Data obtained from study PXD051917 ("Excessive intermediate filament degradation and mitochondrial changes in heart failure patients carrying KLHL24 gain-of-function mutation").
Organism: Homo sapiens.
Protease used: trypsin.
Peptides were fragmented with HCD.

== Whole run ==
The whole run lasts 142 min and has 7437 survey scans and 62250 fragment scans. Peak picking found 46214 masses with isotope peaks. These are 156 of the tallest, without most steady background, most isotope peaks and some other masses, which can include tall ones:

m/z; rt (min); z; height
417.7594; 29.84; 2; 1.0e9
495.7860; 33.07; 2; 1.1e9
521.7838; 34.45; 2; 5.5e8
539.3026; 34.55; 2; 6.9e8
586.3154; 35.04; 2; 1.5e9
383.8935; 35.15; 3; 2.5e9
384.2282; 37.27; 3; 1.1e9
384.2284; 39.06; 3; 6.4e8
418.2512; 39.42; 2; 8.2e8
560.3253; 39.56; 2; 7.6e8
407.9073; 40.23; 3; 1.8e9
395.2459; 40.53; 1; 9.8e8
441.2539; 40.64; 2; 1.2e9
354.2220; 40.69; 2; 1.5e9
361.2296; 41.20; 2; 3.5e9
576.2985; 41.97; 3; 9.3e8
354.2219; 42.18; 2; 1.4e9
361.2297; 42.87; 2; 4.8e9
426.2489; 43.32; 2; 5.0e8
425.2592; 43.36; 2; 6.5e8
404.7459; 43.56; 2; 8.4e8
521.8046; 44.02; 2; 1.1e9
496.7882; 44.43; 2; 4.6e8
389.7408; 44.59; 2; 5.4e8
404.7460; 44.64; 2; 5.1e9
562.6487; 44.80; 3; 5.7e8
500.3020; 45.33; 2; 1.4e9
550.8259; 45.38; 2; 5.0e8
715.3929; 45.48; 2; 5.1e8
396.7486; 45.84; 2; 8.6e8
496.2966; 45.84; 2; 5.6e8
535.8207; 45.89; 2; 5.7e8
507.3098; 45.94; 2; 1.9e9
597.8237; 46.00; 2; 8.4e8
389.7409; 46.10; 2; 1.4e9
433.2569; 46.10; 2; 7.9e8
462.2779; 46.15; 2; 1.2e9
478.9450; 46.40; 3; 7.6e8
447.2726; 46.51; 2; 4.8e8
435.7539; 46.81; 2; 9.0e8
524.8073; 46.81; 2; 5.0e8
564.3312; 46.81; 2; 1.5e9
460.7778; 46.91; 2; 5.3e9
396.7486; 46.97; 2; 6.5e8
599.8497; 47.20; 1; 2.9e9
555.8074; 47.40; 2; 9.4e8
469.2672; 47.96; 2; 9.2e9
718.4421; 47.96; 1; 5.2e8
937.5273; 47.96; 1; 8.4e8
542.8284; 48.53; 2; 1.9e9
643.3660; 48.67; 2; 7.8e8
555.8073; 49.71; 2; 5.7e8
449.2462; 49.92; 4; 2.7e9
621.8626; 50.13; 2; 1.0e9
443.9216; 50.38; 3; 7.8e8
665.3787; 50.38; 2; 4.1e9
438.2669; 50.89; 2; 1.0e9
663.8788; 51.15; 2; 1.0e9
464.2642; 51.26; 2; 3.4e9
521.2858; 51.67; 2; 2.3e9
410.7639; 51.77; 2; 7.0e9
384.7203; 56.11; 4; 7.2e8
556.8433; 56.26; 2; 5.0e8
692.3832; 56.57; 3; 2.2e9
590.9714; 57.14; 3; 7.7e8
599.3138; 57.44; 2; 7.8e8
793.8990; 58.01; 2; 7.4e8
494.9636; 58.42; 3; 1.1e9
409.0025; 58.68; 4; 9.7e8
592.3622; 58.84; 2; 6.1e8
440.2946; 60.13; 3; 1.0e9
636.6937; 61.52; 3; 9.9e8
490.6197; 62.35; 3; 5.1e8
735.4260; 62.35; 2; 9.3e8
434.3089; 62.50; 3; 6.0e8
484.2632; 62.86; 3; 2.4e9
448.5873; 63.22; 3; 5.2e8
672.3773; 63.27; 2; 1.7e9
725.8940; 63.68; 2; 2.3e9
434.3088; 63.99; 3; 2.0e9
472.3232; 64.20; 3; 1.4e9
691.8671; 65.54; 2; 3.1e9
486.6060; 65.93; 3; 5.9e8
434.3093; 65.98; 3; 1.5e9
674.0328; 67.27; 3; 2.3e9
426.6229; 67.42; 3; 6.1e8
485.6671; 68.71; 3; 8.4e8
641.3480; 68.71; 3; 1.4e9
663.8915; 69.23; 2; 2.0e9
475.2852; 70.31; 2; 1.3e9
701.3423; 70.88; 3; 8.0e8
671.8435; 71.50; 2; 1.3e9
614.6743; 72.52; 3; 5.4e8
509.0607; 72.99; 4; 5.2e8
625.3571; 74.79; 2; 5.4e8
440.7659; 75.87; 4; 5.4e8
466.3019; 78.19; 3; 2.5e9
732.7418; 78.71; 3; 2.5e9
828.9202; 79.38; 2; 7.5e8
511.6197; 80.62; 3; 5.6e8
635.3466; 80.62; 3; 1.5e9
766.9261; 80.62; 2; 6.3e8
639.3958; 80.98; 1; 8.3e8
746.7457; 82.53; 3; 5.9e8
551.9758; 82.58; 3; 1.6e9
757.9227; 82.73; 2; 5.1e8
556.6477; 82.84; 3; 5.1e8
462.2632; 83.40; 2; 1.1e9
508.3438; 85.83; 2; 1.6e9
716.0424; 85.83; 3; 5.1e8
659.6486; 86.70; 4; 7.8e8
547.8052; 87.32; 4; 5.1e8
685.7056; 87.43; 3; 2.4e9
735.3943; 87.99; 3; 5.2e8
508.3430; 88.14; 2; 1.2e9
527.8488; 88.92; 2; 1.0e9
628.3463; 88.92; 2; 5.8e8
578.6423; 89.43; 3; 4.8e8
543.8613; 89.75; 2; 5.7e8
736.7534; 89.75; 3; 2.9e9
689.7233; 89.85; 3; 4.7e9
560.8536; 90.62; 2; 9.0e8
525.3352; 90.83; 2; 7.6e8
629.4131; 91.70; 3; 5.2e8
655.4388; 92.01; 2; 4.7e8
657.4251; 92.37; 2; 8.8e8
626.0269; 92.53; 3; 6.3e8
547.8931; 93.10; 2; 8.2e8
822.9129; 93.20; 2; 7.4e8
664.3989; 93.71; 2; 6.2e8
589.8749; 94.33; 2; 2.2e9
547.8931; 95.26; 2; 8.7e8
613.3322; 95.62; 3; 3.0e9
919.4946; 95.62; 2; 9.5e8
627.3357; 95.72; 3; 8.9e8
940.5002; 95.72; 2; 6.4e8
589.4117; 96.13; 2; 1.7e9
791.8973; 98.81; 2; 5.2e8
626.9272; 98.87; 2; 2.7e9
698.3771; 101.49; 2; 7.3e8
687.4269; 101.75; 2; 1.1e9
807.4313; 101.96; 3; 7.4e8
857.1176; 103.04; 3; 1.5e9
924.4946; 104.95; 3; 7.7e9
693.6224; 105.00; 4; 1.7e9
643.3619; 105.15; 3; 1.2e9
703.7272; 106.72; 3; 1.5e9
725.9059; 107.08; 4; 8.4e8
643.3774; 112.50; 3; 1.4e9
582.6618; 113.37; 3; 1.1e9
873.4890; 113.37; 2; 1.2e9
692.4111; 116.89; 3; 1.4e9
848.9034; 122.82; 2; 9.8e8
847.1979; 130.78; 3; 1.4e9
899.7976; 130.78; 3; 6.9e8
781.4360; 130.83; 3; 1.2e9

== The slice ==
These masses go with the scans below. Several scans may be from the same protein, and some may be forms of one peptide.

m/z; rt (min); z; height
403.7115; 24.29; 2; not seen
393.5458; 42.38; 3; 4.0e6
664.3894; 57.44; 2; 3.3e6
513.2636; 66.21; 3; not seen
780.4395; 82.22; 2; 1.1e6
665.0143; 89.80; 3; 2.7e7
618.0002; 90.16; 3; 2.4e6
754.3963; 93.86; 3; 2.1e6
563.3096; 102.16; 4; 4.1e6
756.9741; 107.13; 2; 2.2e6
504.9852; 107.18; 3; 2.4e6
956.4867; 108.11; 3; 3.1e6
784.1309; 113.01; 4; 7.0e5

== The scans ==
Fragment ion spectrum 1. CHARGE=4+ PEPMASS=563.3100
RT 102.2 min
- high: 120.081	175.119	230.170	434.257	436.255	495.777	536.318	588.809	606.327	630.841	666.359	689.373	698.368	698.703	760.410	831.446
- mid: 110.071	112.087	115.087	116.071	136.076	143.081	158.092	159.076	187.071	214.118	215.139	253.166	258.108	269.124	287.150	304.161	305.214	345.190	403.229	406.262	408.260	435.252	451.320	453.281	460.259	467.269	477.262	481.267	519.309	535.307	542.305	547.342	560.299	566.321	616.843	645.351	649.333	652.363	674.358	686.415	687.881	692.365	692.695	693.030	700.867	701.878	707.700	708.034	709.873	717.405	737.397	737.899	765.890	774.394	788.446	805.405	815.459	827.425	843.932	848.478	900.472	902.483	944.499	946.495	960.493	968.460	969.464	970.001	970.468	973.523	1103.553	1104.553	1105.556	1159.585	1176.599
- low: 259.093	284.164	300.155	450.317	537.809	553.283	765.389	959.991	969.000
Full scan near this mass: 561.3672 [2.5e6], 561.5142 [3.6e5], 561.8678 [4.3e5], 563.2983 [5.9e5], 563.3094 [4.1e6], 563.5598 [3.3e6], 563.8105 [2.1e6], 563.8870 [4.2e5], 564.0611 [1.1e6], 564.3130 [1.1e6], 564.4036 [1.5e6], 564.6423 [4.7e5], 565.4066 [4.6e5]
Peptide matches:
  [TMTpro]-ELREELGEAAAAFRVER, confident
From: U8 snoRNA-decapping enzyme (NUDT16, Q96DE0)
Peak identities: R-NH3 immonium 112.087 | internal-AA-CO 115.087 | F immonium 120.081 | internal-AA 143.081 | y1-NH3 158.092 | internal-GE-CO 159.076 | y1 175.119 | internal-GE 187.071 | internal-AAA 214.118 | internal-GEA 258.108 | internal-EE 259.093 | internal-ELG 300.155 | y2 304.161 | whole tag 305.214 | y5-NH3 2+ 345.190 | y3 403.229 | a1 406.262 | b1 434.257 | y8 2+ 460.259 | b5 2+ 481.267 | y9 2+ 495.777 | b6 2+ 537.809 | y4-NH3 542.305 | b2 547.342 | y10 2+ 560.299 | b7 2+ 566.321 | y11 2+ 588.809 | y16 3+ 606.327 | b8 2+ 630.841 | y12 2+ 645.351 | b9 2+ 666.359 | b3-NH3 686.415 | y5-NH3 689.373 | y13-H2O 2+ 700.867 | b10 2+ 701.878 | y13 2+ 709.873 | b11 2+ 737.397 | b11 2+ isotope 737.899 | y6-NH3 760.410 | y14-H2O 2+ 765.389 | y14-H2O 2+ isotope 765.890 | y14 2+ 774.394 | b4-NH3 815.459 | y7-NH3 831.446 | y15-NH3 2+ 843.932 | y7 848.478 | y16-NH3 2+ 900.472 | y8-NH3 902.483 | b5-NH3 944.499 | y9-NH3 973.523 | y11-NH3 1159.585

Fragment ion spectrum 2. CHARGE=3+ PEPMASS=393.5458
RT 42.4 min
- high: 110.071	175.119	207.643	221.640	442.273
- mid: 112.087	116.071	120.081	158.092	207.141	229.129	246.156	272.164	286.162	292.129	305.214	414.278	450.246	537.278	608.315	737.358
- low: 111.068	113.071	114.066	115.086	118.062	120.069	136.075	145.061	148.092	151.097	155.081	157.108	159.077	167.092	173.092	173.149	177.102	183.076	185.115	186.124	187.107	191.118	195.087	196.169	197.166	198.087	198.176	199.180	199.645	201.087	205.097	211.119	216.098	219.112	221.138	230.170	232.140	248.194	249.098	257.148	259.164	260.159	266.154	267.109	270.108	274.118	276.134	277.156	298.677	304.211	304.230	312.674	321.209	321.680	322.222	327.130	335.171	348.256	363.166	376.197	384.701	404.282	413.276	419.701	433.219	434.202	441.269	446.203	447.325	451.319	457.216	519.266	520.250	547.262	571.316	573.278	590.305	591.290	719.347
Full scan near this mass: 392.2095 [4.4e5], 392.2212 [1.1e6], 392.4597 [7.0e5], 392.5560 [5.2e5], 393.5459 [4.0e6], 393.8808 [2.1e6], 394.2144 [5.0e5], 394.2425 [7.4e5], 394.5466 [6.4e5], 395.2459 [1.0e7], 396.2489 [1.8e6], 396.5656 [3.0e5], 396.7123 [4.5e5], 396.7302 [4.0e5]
Peptide matches:
  [TMTpro]-HEASGFAR, confident
From: Splicing factor 45 (RBM17, Q96I25)
Peak identities: H immonium 110.071 | R-NH3 immonium 112.087 | F immonium 120.081 | internal-SG 145.061 | y1-H2O 157.108 | y1-NH3 158.092 | internal-AS 159.077 | internal-EA-CO 173.092 | y1 175.119 | internal-GF-CO 177.102 | internal-EA-H2O 183.076 | internal-FA-CO 191.118 | internal-ASG-H2O 198.087 | internal-EA 201.087 | internal-GF 205.097 | internal-ASG 216.098 | internal-FA 219.112 | b1 2+ 221.640 | y2-NH3 229.129 | y2 246.156 | internal-SGF-H2O 274.118 | internal-GFA 276.134 | b2-H2O 2+ 277.156 | b2 2+ 286.162 | internal-SGF 292.129 | whole tag 305.214 | b3-H2O 2+ 312.674 | b3 2+ 321.680 | internal-ASGF 363.166 | y3-NH3 376.197 | b5-H2O 2+ 384.701 | a1 414.278 | y4-NH3 433.219 | b1 442.273 | y4 450.246 | y5-H2O 519.266 | y5-NH3 520.250 | y5 537.278 | b2 571.316 | y6-H2O 590.305 | y6-NH3 591.290 | y6 608.315 | y7-H2O 719.347 | y7 737.358

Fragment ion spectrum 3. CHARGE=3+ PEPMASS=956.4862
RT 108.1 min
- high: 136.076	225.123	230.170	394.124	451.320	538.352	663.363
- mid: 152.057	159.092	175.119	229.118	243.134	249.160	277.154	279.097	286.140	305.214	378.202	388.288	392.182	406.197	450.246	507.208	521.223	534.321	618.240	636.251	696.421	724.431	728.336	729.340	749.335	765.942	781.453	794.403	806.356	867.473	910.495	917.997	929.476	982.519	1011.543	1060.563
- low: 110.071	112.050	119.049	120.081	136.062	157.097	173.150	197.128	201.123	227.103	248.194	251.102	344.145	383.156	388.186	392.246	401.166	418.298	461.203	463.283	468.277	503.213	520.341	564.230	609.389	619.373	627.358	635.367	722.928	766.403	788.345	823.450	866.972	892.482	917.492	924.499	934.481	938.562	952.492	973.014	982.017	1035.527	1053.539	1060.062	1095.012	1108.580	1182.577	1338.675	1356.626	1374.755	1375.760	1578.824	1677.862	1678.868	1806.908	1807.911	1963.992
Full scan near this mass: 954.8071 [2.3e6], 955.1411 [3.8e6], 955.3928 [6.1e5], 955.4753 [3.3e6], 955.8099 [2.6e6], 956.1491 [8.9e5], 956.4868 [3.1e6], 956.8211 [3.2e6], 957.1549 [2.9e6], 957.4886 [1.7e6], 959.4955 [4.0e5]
Peptide matches:
  [Acetyl]-SLYDDLGVETSDSK[TMTpro]TEGWSK[TMTpro], confident
From: Splicing factor 45 (RBM17, Q96I25)
Peak identities: Y immonium 136.076 | internal-GV 157.097 | W immonium 159.092 | internal-DL-CO 201.123 | b2-H2O 225.123 | internal-DL 229.118 | b2 243.134 | internal-LY-CO 249.160 | internal-YD-CO 251.102 | internal-LY 277.154 | internal-YD 279.097 | internal-DLG 286.140 | whole tag 305.214 | internal-DDL 344.145 | a3 378.202 | b3-H2O 388.186 | internal-LYD 392.182 | internal-YDD 394.124 | internal-DDLG 401.166 | b3 406.197 | y1 451.320 | b4-H2O 503.213 | internal-LYDD 507.208 | y2-H2O 520.341 | b4 521.223 | y2 538.352 | b5-H2O 618.240 | internal-DSK[TMTpro] 635.367 | b5 636.251 | y3 724.431 | b6 749.335 | y8 2+ 765.942 | y4 781.453 | b7-H2O 788.345 | b7 806.356 | y9 2+ 823.450 | y10 2+ 866.972 | y10 2+ isotope 867.473 | y5-H2O 892.482 | y5 910.495 | y11 2+ 917.492 | y11 2+ isotope 917.997 | y12-H2O 2+ 973.014 | y12 2+ 982.017 | y12 2+ isotope 982.519 | y6 1011.543 | y14 2+ 1060.062 | y14 2+ isotope 1060.563

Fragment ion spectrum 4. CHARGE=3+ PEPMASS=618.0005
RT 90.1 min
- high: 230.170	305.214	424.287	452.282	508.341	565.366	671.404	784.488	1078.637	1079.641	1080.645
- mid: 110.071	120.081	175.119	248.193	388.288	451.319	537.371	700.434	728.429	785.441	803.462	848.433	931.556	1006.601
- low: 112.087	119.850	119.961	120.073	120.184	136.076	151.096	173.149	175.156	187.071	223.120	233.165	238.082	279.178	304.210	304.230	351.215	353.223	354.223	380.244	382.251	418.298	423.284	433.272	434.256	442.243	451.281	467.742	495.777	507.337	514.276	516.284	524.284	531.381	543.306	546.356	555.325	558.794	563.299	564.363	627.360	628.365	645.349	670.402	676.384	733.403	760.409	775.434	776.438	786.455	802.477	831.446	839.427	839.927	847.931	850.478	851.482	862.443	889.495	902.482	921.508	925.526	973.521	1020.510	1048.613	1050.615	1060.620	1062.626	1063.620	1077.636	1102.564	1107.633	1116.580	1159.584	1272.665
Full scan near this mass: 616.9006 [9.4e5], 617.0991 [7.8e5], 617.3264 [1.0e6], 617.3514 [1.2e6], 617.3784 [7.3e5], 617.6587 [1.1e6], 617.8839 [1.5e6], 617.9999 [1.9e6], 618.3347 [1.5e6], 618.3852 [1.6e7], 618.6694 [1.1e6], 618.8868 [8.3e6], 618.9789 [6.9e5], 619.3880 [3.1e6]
Relative to scan 1, this peptide measures about 398.23 Da lighter. The peaks in common include that scan's b1, y1, y9 2+ and y12 2+.
Peptide matches:
  [TMTpro]-EELGEAAAAFRVER, probable
From: U8 snoRNA-decapping enzyme (NUDT16, Q96DE0)
Peak identities: R-NH3 immonium 112.087 | F immonium 120.081 | y1 175.119 | whole tag 305.214 | b1 434.256 | y9 2+ 495.777 | b2 563.299 | y12 2+ 645.349 | b3 676.384 | b4 733.403 | y6-NH3 760.409 | y7-NH3 831.446 | b5 862.443 | y8-NH3 902.482 | y9-NH3 973.521 | y10-NH3 1102.564 | y11-NH3 1159.584 | y12-NH3 1272.665

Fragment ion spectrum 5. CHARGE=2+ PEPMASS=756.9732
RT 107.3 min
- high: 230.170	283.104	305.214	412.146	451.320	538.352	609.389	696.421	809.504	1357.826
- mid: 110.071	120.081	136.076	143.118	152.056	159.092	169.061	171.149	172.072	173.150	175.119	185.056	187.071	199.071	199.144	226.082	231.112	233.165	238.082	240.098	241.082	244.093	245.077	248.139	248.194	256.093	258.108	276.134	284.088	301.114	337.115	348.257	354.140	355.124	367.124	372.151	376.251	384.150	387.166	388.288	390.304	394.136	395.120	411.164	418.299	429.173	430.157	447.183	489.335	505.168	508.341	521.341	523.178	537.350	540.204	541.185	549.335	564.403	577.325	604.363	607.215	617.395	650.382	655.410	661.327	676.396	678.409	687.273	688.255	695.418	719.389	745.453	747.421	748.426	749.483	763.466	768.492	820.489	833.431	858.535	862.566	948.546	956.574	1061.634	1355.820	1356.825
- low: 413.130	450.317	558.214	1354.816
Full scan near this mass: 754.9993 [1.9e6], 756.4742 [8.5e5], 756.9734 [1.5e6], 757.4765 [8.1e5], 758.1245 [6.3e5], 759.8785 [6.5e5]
Peptide matches:
  [TMTpro]-AIQQLFGK[TMTpro], probable
From: Vacuolar protein sorting-associated protein 53 homolog (VPS53, Q5VIR6)
Peak identities: F immonium 120.081 | whole tag 305.214 | a1 348.257 | b1 376.251 | y1 451.320 | b2 489.335 | y2 508.341 | b3 617.395 | y3 655.410 | b4 745.453 | y4 768.492 | b5 858.535

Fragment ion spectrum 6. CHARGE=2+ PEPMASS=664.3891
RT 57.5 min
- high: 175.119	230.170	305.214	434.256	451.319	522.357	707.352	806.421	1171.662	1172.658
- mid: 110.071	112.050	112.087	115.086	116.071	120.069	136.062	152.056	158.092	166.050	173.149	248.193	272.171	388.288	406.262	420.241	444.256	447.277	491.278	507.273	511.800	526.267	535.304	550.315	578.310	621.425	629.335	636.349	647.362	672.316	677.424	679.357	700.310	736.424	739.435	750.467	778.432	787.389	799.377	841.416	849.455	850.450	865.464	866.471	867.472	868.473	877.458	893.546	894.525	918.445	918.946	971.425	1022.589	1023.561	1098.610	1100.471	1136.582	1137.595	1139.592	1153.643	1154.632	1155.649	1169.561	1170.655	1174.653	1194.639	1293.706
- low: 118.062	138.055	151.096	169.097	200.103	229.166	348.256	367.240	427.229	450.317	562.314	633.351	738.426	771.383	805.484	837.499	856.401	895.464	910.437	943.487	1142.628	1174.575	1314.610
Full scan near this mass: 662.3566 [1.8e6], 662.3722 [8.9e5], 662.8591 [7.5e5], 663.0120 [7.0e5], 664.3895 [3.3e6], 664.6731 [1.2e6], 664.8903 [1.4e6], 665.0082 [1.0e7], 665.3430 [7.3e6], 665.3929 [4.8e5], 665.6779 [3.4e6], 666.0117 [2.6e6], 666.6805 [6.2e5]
Peptide matches:
  [TMTpro]-EGSEVAK[TMTpro], confident
From: Vacuolar protein sorting-associated protein 53 homolog (VPS53, Q5VIR6)
Peak identities: whole tag 305.214 | a1 406.262 | b1 434.256 | y1 451.319 | b2 491.278 | y2 522.357 | a3 550.315 | b3 578.310 | y3 621.425 | a4 679.357 | b4 707.352 | y4 750.467 | b5 806.421 | y5 837.499 | b6 877.458 | y6 894.525

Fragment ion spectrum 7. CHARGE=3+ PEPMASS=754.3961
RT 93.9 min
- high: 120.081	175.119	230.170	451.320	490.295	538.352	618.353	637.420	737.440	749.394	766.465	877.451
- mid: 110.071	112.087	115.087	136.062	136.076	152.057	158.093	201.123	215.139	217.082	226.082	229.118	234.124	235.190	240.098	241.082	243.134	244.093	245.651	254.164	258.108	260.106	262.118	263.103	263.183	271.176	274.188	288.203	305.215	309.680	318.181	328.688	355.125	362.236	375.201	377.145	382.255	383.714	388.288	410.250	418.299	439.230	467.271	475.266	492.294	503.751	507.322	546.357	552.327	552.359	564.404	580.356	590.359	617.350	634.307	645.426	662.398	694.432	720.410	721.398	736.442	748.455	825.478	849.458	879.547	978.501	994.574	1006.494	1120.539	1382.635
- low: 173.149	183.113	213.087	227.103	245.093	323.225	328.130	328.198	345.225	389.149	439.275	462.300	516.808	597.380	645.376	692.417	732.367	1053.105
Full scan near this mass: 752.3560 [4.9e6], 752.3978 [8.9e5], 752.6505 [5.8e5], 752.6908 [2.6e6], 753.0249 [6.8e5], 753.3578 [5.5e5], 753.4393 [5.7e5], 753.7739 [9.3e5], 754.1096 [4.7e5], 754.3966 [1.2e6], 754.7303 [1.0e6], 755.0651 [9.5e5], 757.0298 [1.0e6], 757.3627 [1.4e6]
Peptide matches:
  [TMTpro]-GQQMQENFDIEVSK[TMTpro], confident
From: Phospholipase DDHD1 (DDHD1, Q8NEL9)
Peak identities: F immonium 120.081 | internal-DI-CO 201.123 | internal-IE-CO 215.139 | internal-EN-H2O 226.082 | internal-DI 229.118 | internal-NF-CO 234.124 | internal-QE-H2O 240.098 | internal-IE 243.134 | internal-EN 244.093 | internal-QE 258.108 | internal-QM 260.106 | internal-NF 262.118 | internal-FD 263.103 | whole tag 305.215 | b1 362.236 | internal-NFD 377.145 | internal-MQE 389.149 | y1 451.320 | a2 462.300 | b2 490.295 | y2 538.352 | a3 590.359 | b3 618.353 | y3 637.420 | a4 721.398 | b4-NH3 732.367 | y4-H2O 748.455 | b4 749.394 | y4 766.465 | a5 849.458 | b5 877.451 | y5 879.547 | a6 978.501 | y6 994.574 | b6 1006.494 | b7 1120.539 | b9 1382.635

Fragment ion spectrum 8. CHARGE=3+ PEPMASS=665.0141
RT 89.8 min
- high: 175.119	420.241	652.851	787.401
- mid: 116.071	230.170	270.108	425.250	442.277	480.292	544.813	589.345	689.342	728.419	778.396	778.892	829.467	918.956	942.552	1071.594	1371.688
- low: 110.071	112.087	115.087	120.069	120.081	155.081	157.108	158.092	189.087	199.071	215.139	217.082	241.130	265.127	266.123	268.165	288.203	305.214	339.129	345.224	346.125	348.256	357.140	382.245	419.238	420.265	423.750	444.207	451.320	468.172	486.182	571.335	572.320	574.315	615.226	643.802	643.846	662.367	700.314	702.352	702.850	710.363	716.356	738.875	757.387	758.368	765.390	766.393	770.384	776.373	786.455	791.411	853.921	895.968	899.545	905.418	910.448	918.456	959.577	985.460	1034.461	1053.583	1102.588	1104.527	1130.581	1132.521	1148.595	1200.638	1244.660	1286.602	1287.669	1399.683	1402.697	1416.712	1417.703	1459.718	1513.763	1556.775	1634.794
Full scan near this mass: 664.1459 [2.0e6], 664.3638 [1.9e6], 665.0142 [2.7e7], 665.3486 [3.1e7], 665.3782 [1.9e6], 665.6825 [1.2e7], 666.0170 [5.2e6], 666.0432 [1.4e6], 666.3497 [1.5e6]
Peptide matches:
  [TMTpro]-DPGDSEELTRFPGLR, confident
From: Uncharacterized protein C1orf198 (C1orf198, Q9H425)
Peak identities: R-NH3 immonium 112.087 | F immonium 120.081 | internal-PG 155.081 | y1-H2O 157.108 | y1-NH3 158.092 | y1 175.119 | internal-SE-CO 189.087 | internal-SE-H2O 199.071 | internal-LT 215.139 | internal-SE 217.082 | internal-PGL 268.165 | internal-PGD 270.108 | y2 288.203 | whole tag 305.214 | y3 345.224 | internal-SEE 346.125 | internal-PGDS 357.140 | b1 420.241 | y7 2+ 423.750 | y4-NH3 425.250 | y4 442.277 | y8 2+ 480.292 | internal-PGDSE 486.182 | y9 2+ 544.813 | y5-NH3 572.320 | b3 574.315 | y5 589.345 | internal-PGDSEE 615.226 | y11-H2O 2+ 643.846 | y11 2+ 652.851 | b4 689.342 | b10 2+ 702.850 | y12 2+ 710.363 | y6-NH3 728.419 | y13 2+ 738.875 | b5-H2O 758.368 | b5 776.373 | y14-H2O 2+ 778.396 | y14-NH3 2+ 778.892 | y14 2+ 787.401 | y7-NH3 829.467 | b6 905.418 | y8-NH3 942.552 | y8 959.577 | b7 1034.461 | y9-NH3 1071.594 | y10-NH3 1200.638 | y11-NH3 1287.669 | y12-NH3 1402.697 | y13-NH3 1459.718 | y14-NH3 1556.775

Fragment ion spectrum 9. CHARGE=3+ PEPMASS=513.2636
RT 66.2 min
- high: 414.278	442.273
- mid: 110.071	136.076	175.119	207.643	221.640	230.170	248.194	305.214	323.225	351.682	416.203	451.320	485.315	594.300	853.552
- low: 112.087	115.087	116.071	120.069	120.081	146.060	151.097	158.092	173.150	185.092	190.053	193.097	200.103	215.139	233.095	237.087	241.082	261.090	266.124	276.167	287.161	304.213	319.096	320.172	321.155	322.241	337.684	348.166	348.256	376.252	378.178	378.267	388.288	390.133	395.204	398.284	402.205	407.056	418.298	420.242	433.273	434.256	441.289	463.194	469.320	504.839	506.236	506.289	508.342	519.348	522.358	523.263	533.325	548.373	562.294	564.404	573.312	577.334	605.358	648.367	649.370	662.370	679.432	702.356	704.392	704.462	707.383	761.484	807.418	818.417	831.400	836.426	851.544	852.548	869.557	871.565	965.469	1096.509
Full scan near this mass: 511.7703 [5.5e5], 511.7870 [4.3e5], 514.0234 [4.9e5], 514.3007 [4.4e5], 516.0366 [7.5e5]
Peptide matches:
  [TMTpro]-HMEELAQGYR, confident
From: DNA-directed RNA polymerase III subunit RPC2 (POLR3B, Q9NW08)
Peak identities: H immonium 110.071 | R-NH3 immonium 112.087 | Y immonium 136.076 | y1-NH3 158.092 | y1 175.119 | internal-AQ 200.103 | b1 2+ 221.640 | internal-ME-CO 233.095 | internal-ME 261.090 | b2 2+ 287.161 | whole tag 305.214 | y2-H2O 320.172 | y2-NH3 321.155 | b3 2+ 351.682 | y3-NH3 378.178 | internal-MEE 390.133 | y3 395.204 | a1 414.278 | b4 2+ 416.203 | b1 442.273 | y4-NH3 506.236 | y4 523.263 | b2 573.312 | y5 594.300 | b3 702.356 | y6 707.383 | y7-H2O 818.417 | b4 831.400 | y7 836.426 | y8 965.469 | y9 1096.509

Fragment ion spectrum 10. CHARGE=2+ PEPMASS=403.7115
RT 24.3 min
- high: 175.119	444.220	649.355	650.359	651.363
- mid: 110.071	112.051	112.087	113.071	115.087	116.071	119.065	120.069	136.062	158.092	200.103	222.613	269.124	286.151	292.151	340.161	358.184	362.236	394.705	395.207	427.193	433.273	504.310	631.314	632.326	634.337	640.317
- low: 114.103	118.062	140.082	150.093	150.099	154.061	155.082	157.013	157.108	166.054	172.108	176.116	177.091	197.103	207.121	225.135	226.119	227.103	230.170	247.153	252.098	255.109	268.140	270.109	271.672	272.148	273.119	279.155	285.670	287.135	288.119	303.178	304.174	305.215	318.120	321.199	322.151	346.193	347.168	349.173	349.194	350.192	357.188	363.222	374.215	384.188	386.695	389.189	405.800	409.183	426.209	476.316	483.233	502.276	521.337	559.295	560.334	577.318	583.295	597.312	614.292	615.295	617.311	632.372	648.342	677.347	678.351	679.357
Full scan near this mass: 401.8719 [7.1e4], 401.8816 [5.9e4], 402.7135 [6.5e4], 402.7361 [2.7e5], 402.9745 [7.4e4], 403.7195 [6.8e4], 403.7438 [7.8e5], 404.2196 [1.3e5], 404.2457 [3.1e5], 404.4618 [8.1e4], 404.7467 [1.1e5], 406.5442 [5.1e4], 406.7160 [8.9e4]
Peptide matches: not identified

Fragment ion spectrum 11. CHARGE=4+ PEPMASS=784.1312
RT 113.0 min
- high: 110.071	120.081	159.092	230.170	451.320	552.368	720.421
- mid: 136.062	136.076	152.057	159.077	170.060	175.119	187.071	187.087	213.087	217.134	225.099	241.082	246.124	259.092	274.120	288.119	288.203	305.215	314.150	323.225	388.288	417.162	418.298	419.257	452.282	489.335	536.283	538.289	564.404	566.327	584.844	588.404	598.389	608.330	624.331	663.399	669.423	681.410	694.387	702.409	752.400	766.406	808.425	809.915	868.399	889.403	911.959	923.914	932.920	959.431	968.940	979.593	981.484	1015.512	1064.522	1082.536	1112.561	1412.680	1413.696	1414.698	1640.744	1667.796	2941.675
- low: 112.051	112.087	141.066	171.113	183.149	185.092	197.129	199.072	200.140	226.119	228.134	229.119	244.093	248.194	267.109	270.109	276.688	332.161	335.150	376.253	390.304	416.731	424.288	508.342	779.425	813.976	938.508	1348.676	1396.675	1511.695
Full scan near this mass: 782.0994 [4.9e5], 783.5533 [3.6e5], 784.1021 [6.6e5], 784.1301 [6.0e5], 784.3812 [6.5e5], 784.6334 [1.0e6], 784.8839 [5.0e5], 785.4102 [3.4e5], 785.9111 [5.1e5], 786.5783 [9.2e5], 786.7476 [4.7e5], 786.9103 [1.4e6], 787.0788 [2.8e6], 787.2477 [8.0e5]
Peptide matches:
  [TMTpro]-FGDEDLTWQDEHSAPFSWETK[TMTpro], confident
From: Uncharacterized protein C1orf198 (C1orf198, Q9H425)
Peak identities: H immonium 110.071 | F immonium 120.081 | internal-SA-H2O 141.066 | internal-SA 159.077 | W immonium 159.092 | internal-HS 225.099 | internal-DL 229.119 | internal-QD 244.093 | internal-SW-CO 246.124 | internal-EH 267.109 | internal-SW 274.120 | y2 2+ 276.688 | whole tag 305.215 | internal-PFS-H2O 314.150 | internal-PFS 332.161 | a1 424.288 | y1 451.320 | b1 452.282 | y2 552.368 | b3 624.331 | y3-H2O 663.399 | y3 681.410 | b5 868.399 | b12 2+ 889.403 | b13-H2O 2+ 923.914 | b13 2+ 932.920 | b14-H2O 2+ 959.431 | b6 981.484 | b7-H2O 1064.522 | b7 1082.536 | b9 1396.675 | b10 1511.695 | b11 1640.744

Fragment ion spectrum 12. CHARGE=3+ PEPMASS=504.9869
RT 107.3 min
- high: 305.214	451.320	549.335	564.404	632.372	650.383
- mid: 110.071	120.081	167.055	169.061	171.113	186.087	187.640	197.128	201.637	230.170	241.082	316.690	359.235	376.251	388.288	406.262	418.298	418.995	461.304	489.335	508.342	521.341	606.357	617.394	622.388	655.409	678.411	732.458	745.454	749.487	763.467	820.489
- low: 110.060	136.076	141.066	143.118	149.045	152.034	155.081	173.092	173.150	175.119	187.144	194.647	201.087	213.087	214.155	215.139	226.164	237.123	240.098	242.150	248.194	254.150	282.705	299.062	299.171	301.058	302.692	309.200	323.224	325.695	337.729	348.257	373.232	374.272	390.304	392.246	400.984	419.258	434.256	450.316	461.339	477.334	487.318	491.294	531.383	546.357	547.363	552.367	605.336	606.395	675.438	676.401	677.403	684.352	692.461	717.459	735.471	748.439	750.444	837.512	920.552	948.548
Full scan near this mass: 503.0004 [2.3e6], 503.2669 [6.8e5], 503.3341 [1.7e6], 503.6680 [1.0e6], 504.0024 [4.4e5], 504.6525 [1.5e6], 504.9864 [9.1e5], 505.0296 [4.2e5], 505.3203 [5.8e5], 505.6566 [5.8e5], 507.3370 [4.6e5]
Same neutral mass as scan 5, at another charge and at about the same time. The peaks in common include scan 5's b1, b2, b3, b4, y1, y2 and y3.
Peptide matches:
  [TMTpro]-AIQQLFGK[TMTpro], probable
From: Vacuolar protein sorting-associated protein 53 homolog (VPS53, Q5VIR6)
Peak identities: F immonium 120.081 | y1 2+ 226.164 | whole tag 305.214 | a1 348.257 | b1 376.251 | y1 451.320 | a2 461.339 | b2 489.335 | y2 508.342 | b3 617.394 | y3 655.409 | a4 717.459 | b4 745.454
Further peaks fit a co-eluting peptide: [TMTpro]-PFTLGQLK[TMTpro] (3+), giving b2 549.335 | y2 564.404 | b3 650.383 | y3 692.461 | y4 749.487 | b4 763.467 | b5 820.489 | b6 948.548

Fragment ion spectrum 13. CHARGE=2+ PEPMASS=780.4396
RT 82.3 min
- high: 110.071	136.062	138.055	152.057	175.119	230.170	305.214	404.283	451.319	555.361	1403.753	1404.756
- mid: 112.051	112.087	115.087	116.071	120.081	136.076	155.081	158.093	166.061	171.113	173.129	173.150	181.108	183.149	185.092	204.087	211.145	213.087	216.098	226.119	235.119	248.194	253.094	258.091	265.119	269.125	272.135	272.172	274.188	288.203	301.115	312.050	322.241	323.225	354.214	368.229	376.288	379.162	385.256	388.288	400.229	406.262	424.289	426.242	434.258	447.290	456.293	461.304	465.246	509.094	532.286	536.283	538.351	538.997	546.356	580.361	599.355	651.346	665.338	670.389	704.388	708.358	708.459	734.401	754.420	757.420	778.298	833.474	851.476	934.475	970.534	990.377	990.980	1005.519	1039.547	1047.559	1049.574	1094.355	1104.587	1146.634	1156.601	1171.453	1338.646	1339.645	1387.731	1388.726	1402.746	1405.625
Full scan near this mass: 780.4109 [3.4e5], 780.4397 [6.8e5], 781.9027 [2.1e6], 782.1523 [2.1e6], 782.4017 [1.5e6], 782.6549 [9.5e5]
Peptide matches:
  [TMTpro]-VGENVSDVAPIR, confident
From: Gamma-tubulin complex component 6 (TUBGCP6, Q96RT7)
Peak identities: R-NH3 immonium 112.087 | y1-NH3 158.093 | y1 175.119 | y2 288.203 | internal-GEN 301.115 | whole tag 305.214 | y3-NH3 368.229 | a1 376.288 | y3 385.256 | b1 404.283 | y4 456.293 | b2 461.304 | y5 555.361 | y6 670.389 | b4 704.388 | y7 757.420 | y9 970.534 | b7 1005.519 | b8 1104.587 | y11 1156.601

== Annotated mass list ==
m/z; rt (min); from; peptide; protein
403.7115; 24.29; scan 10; unlabelled; -
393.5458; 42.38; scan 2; [TMTpro]-HEASGFAR; RBM17
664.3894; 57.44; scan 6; [TMTpro]-EGSEVAK[TMTpro]; VPS53
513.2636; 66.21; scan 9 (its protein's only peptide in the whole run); [TMTpro]-HMEELAQGYR; POLR3B (rests on one peptide)
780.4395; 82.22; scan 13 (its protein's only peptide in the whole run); [TMTpro]-VGENVSDVAPIR; TUBGCP6 (rests on one peptide)
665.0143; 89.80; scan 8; [TMTpro]-DPGDSEELTRFPGLR; C1orf198
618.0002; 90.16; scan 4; [TMTpro]-EELGEAAAAFRVER; NUDT16
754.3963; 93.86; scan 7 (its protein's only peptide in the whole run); [TMTpro]-GQQMQENFDIEVSK[TMTpro]; DDHD1 (rests on one peptide)
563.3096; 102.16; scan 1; [TMTpro]-ELREELGEAAAAFRVER; NUDT16
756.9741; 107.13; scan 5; [TMTpro]-AIQQLFGK[TMTpro]; VPS53
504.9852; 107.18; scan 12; [TMTpro]-AIQQLFGK[TMTpro]; VPS53
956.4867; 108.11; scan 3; [Acetyl]-SLYDDLGVETSDSK[TMTpro]TEGWSK[TMTpro]; RBM17
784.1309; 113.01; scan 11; [TMTpro]-FGDEDLTWQDEHSAPFSWETK[TMTpro]; C1orf198

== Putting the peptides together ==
- Scans 1 and 4: 2 peptides of U8 snoRNA-decapping enzyme (NUDT16, Q96DE0). These scans cover residues 76-92 of its 195 residues.
- Scans 2 and 3: 2 peptides of Splicing factor 45 (RBM17, Q96I25). These scans cover residues 2-21 and 142-149 of its 401 residues.
- Scans 5, 6 and 12: 2 peptides of Vacuolar protein sorting-associated protein 53 homolog (VPS53, Q5VIR6). These scans cover residues 103-110 and 537-543 of its 832 residues.
- Scans 8 and 11: 2 peptides of Uncharacterized protein C1orf198 (C1orf198, Q9H425). These scans cover residues 84-98 and 108-128 of its 327 residues.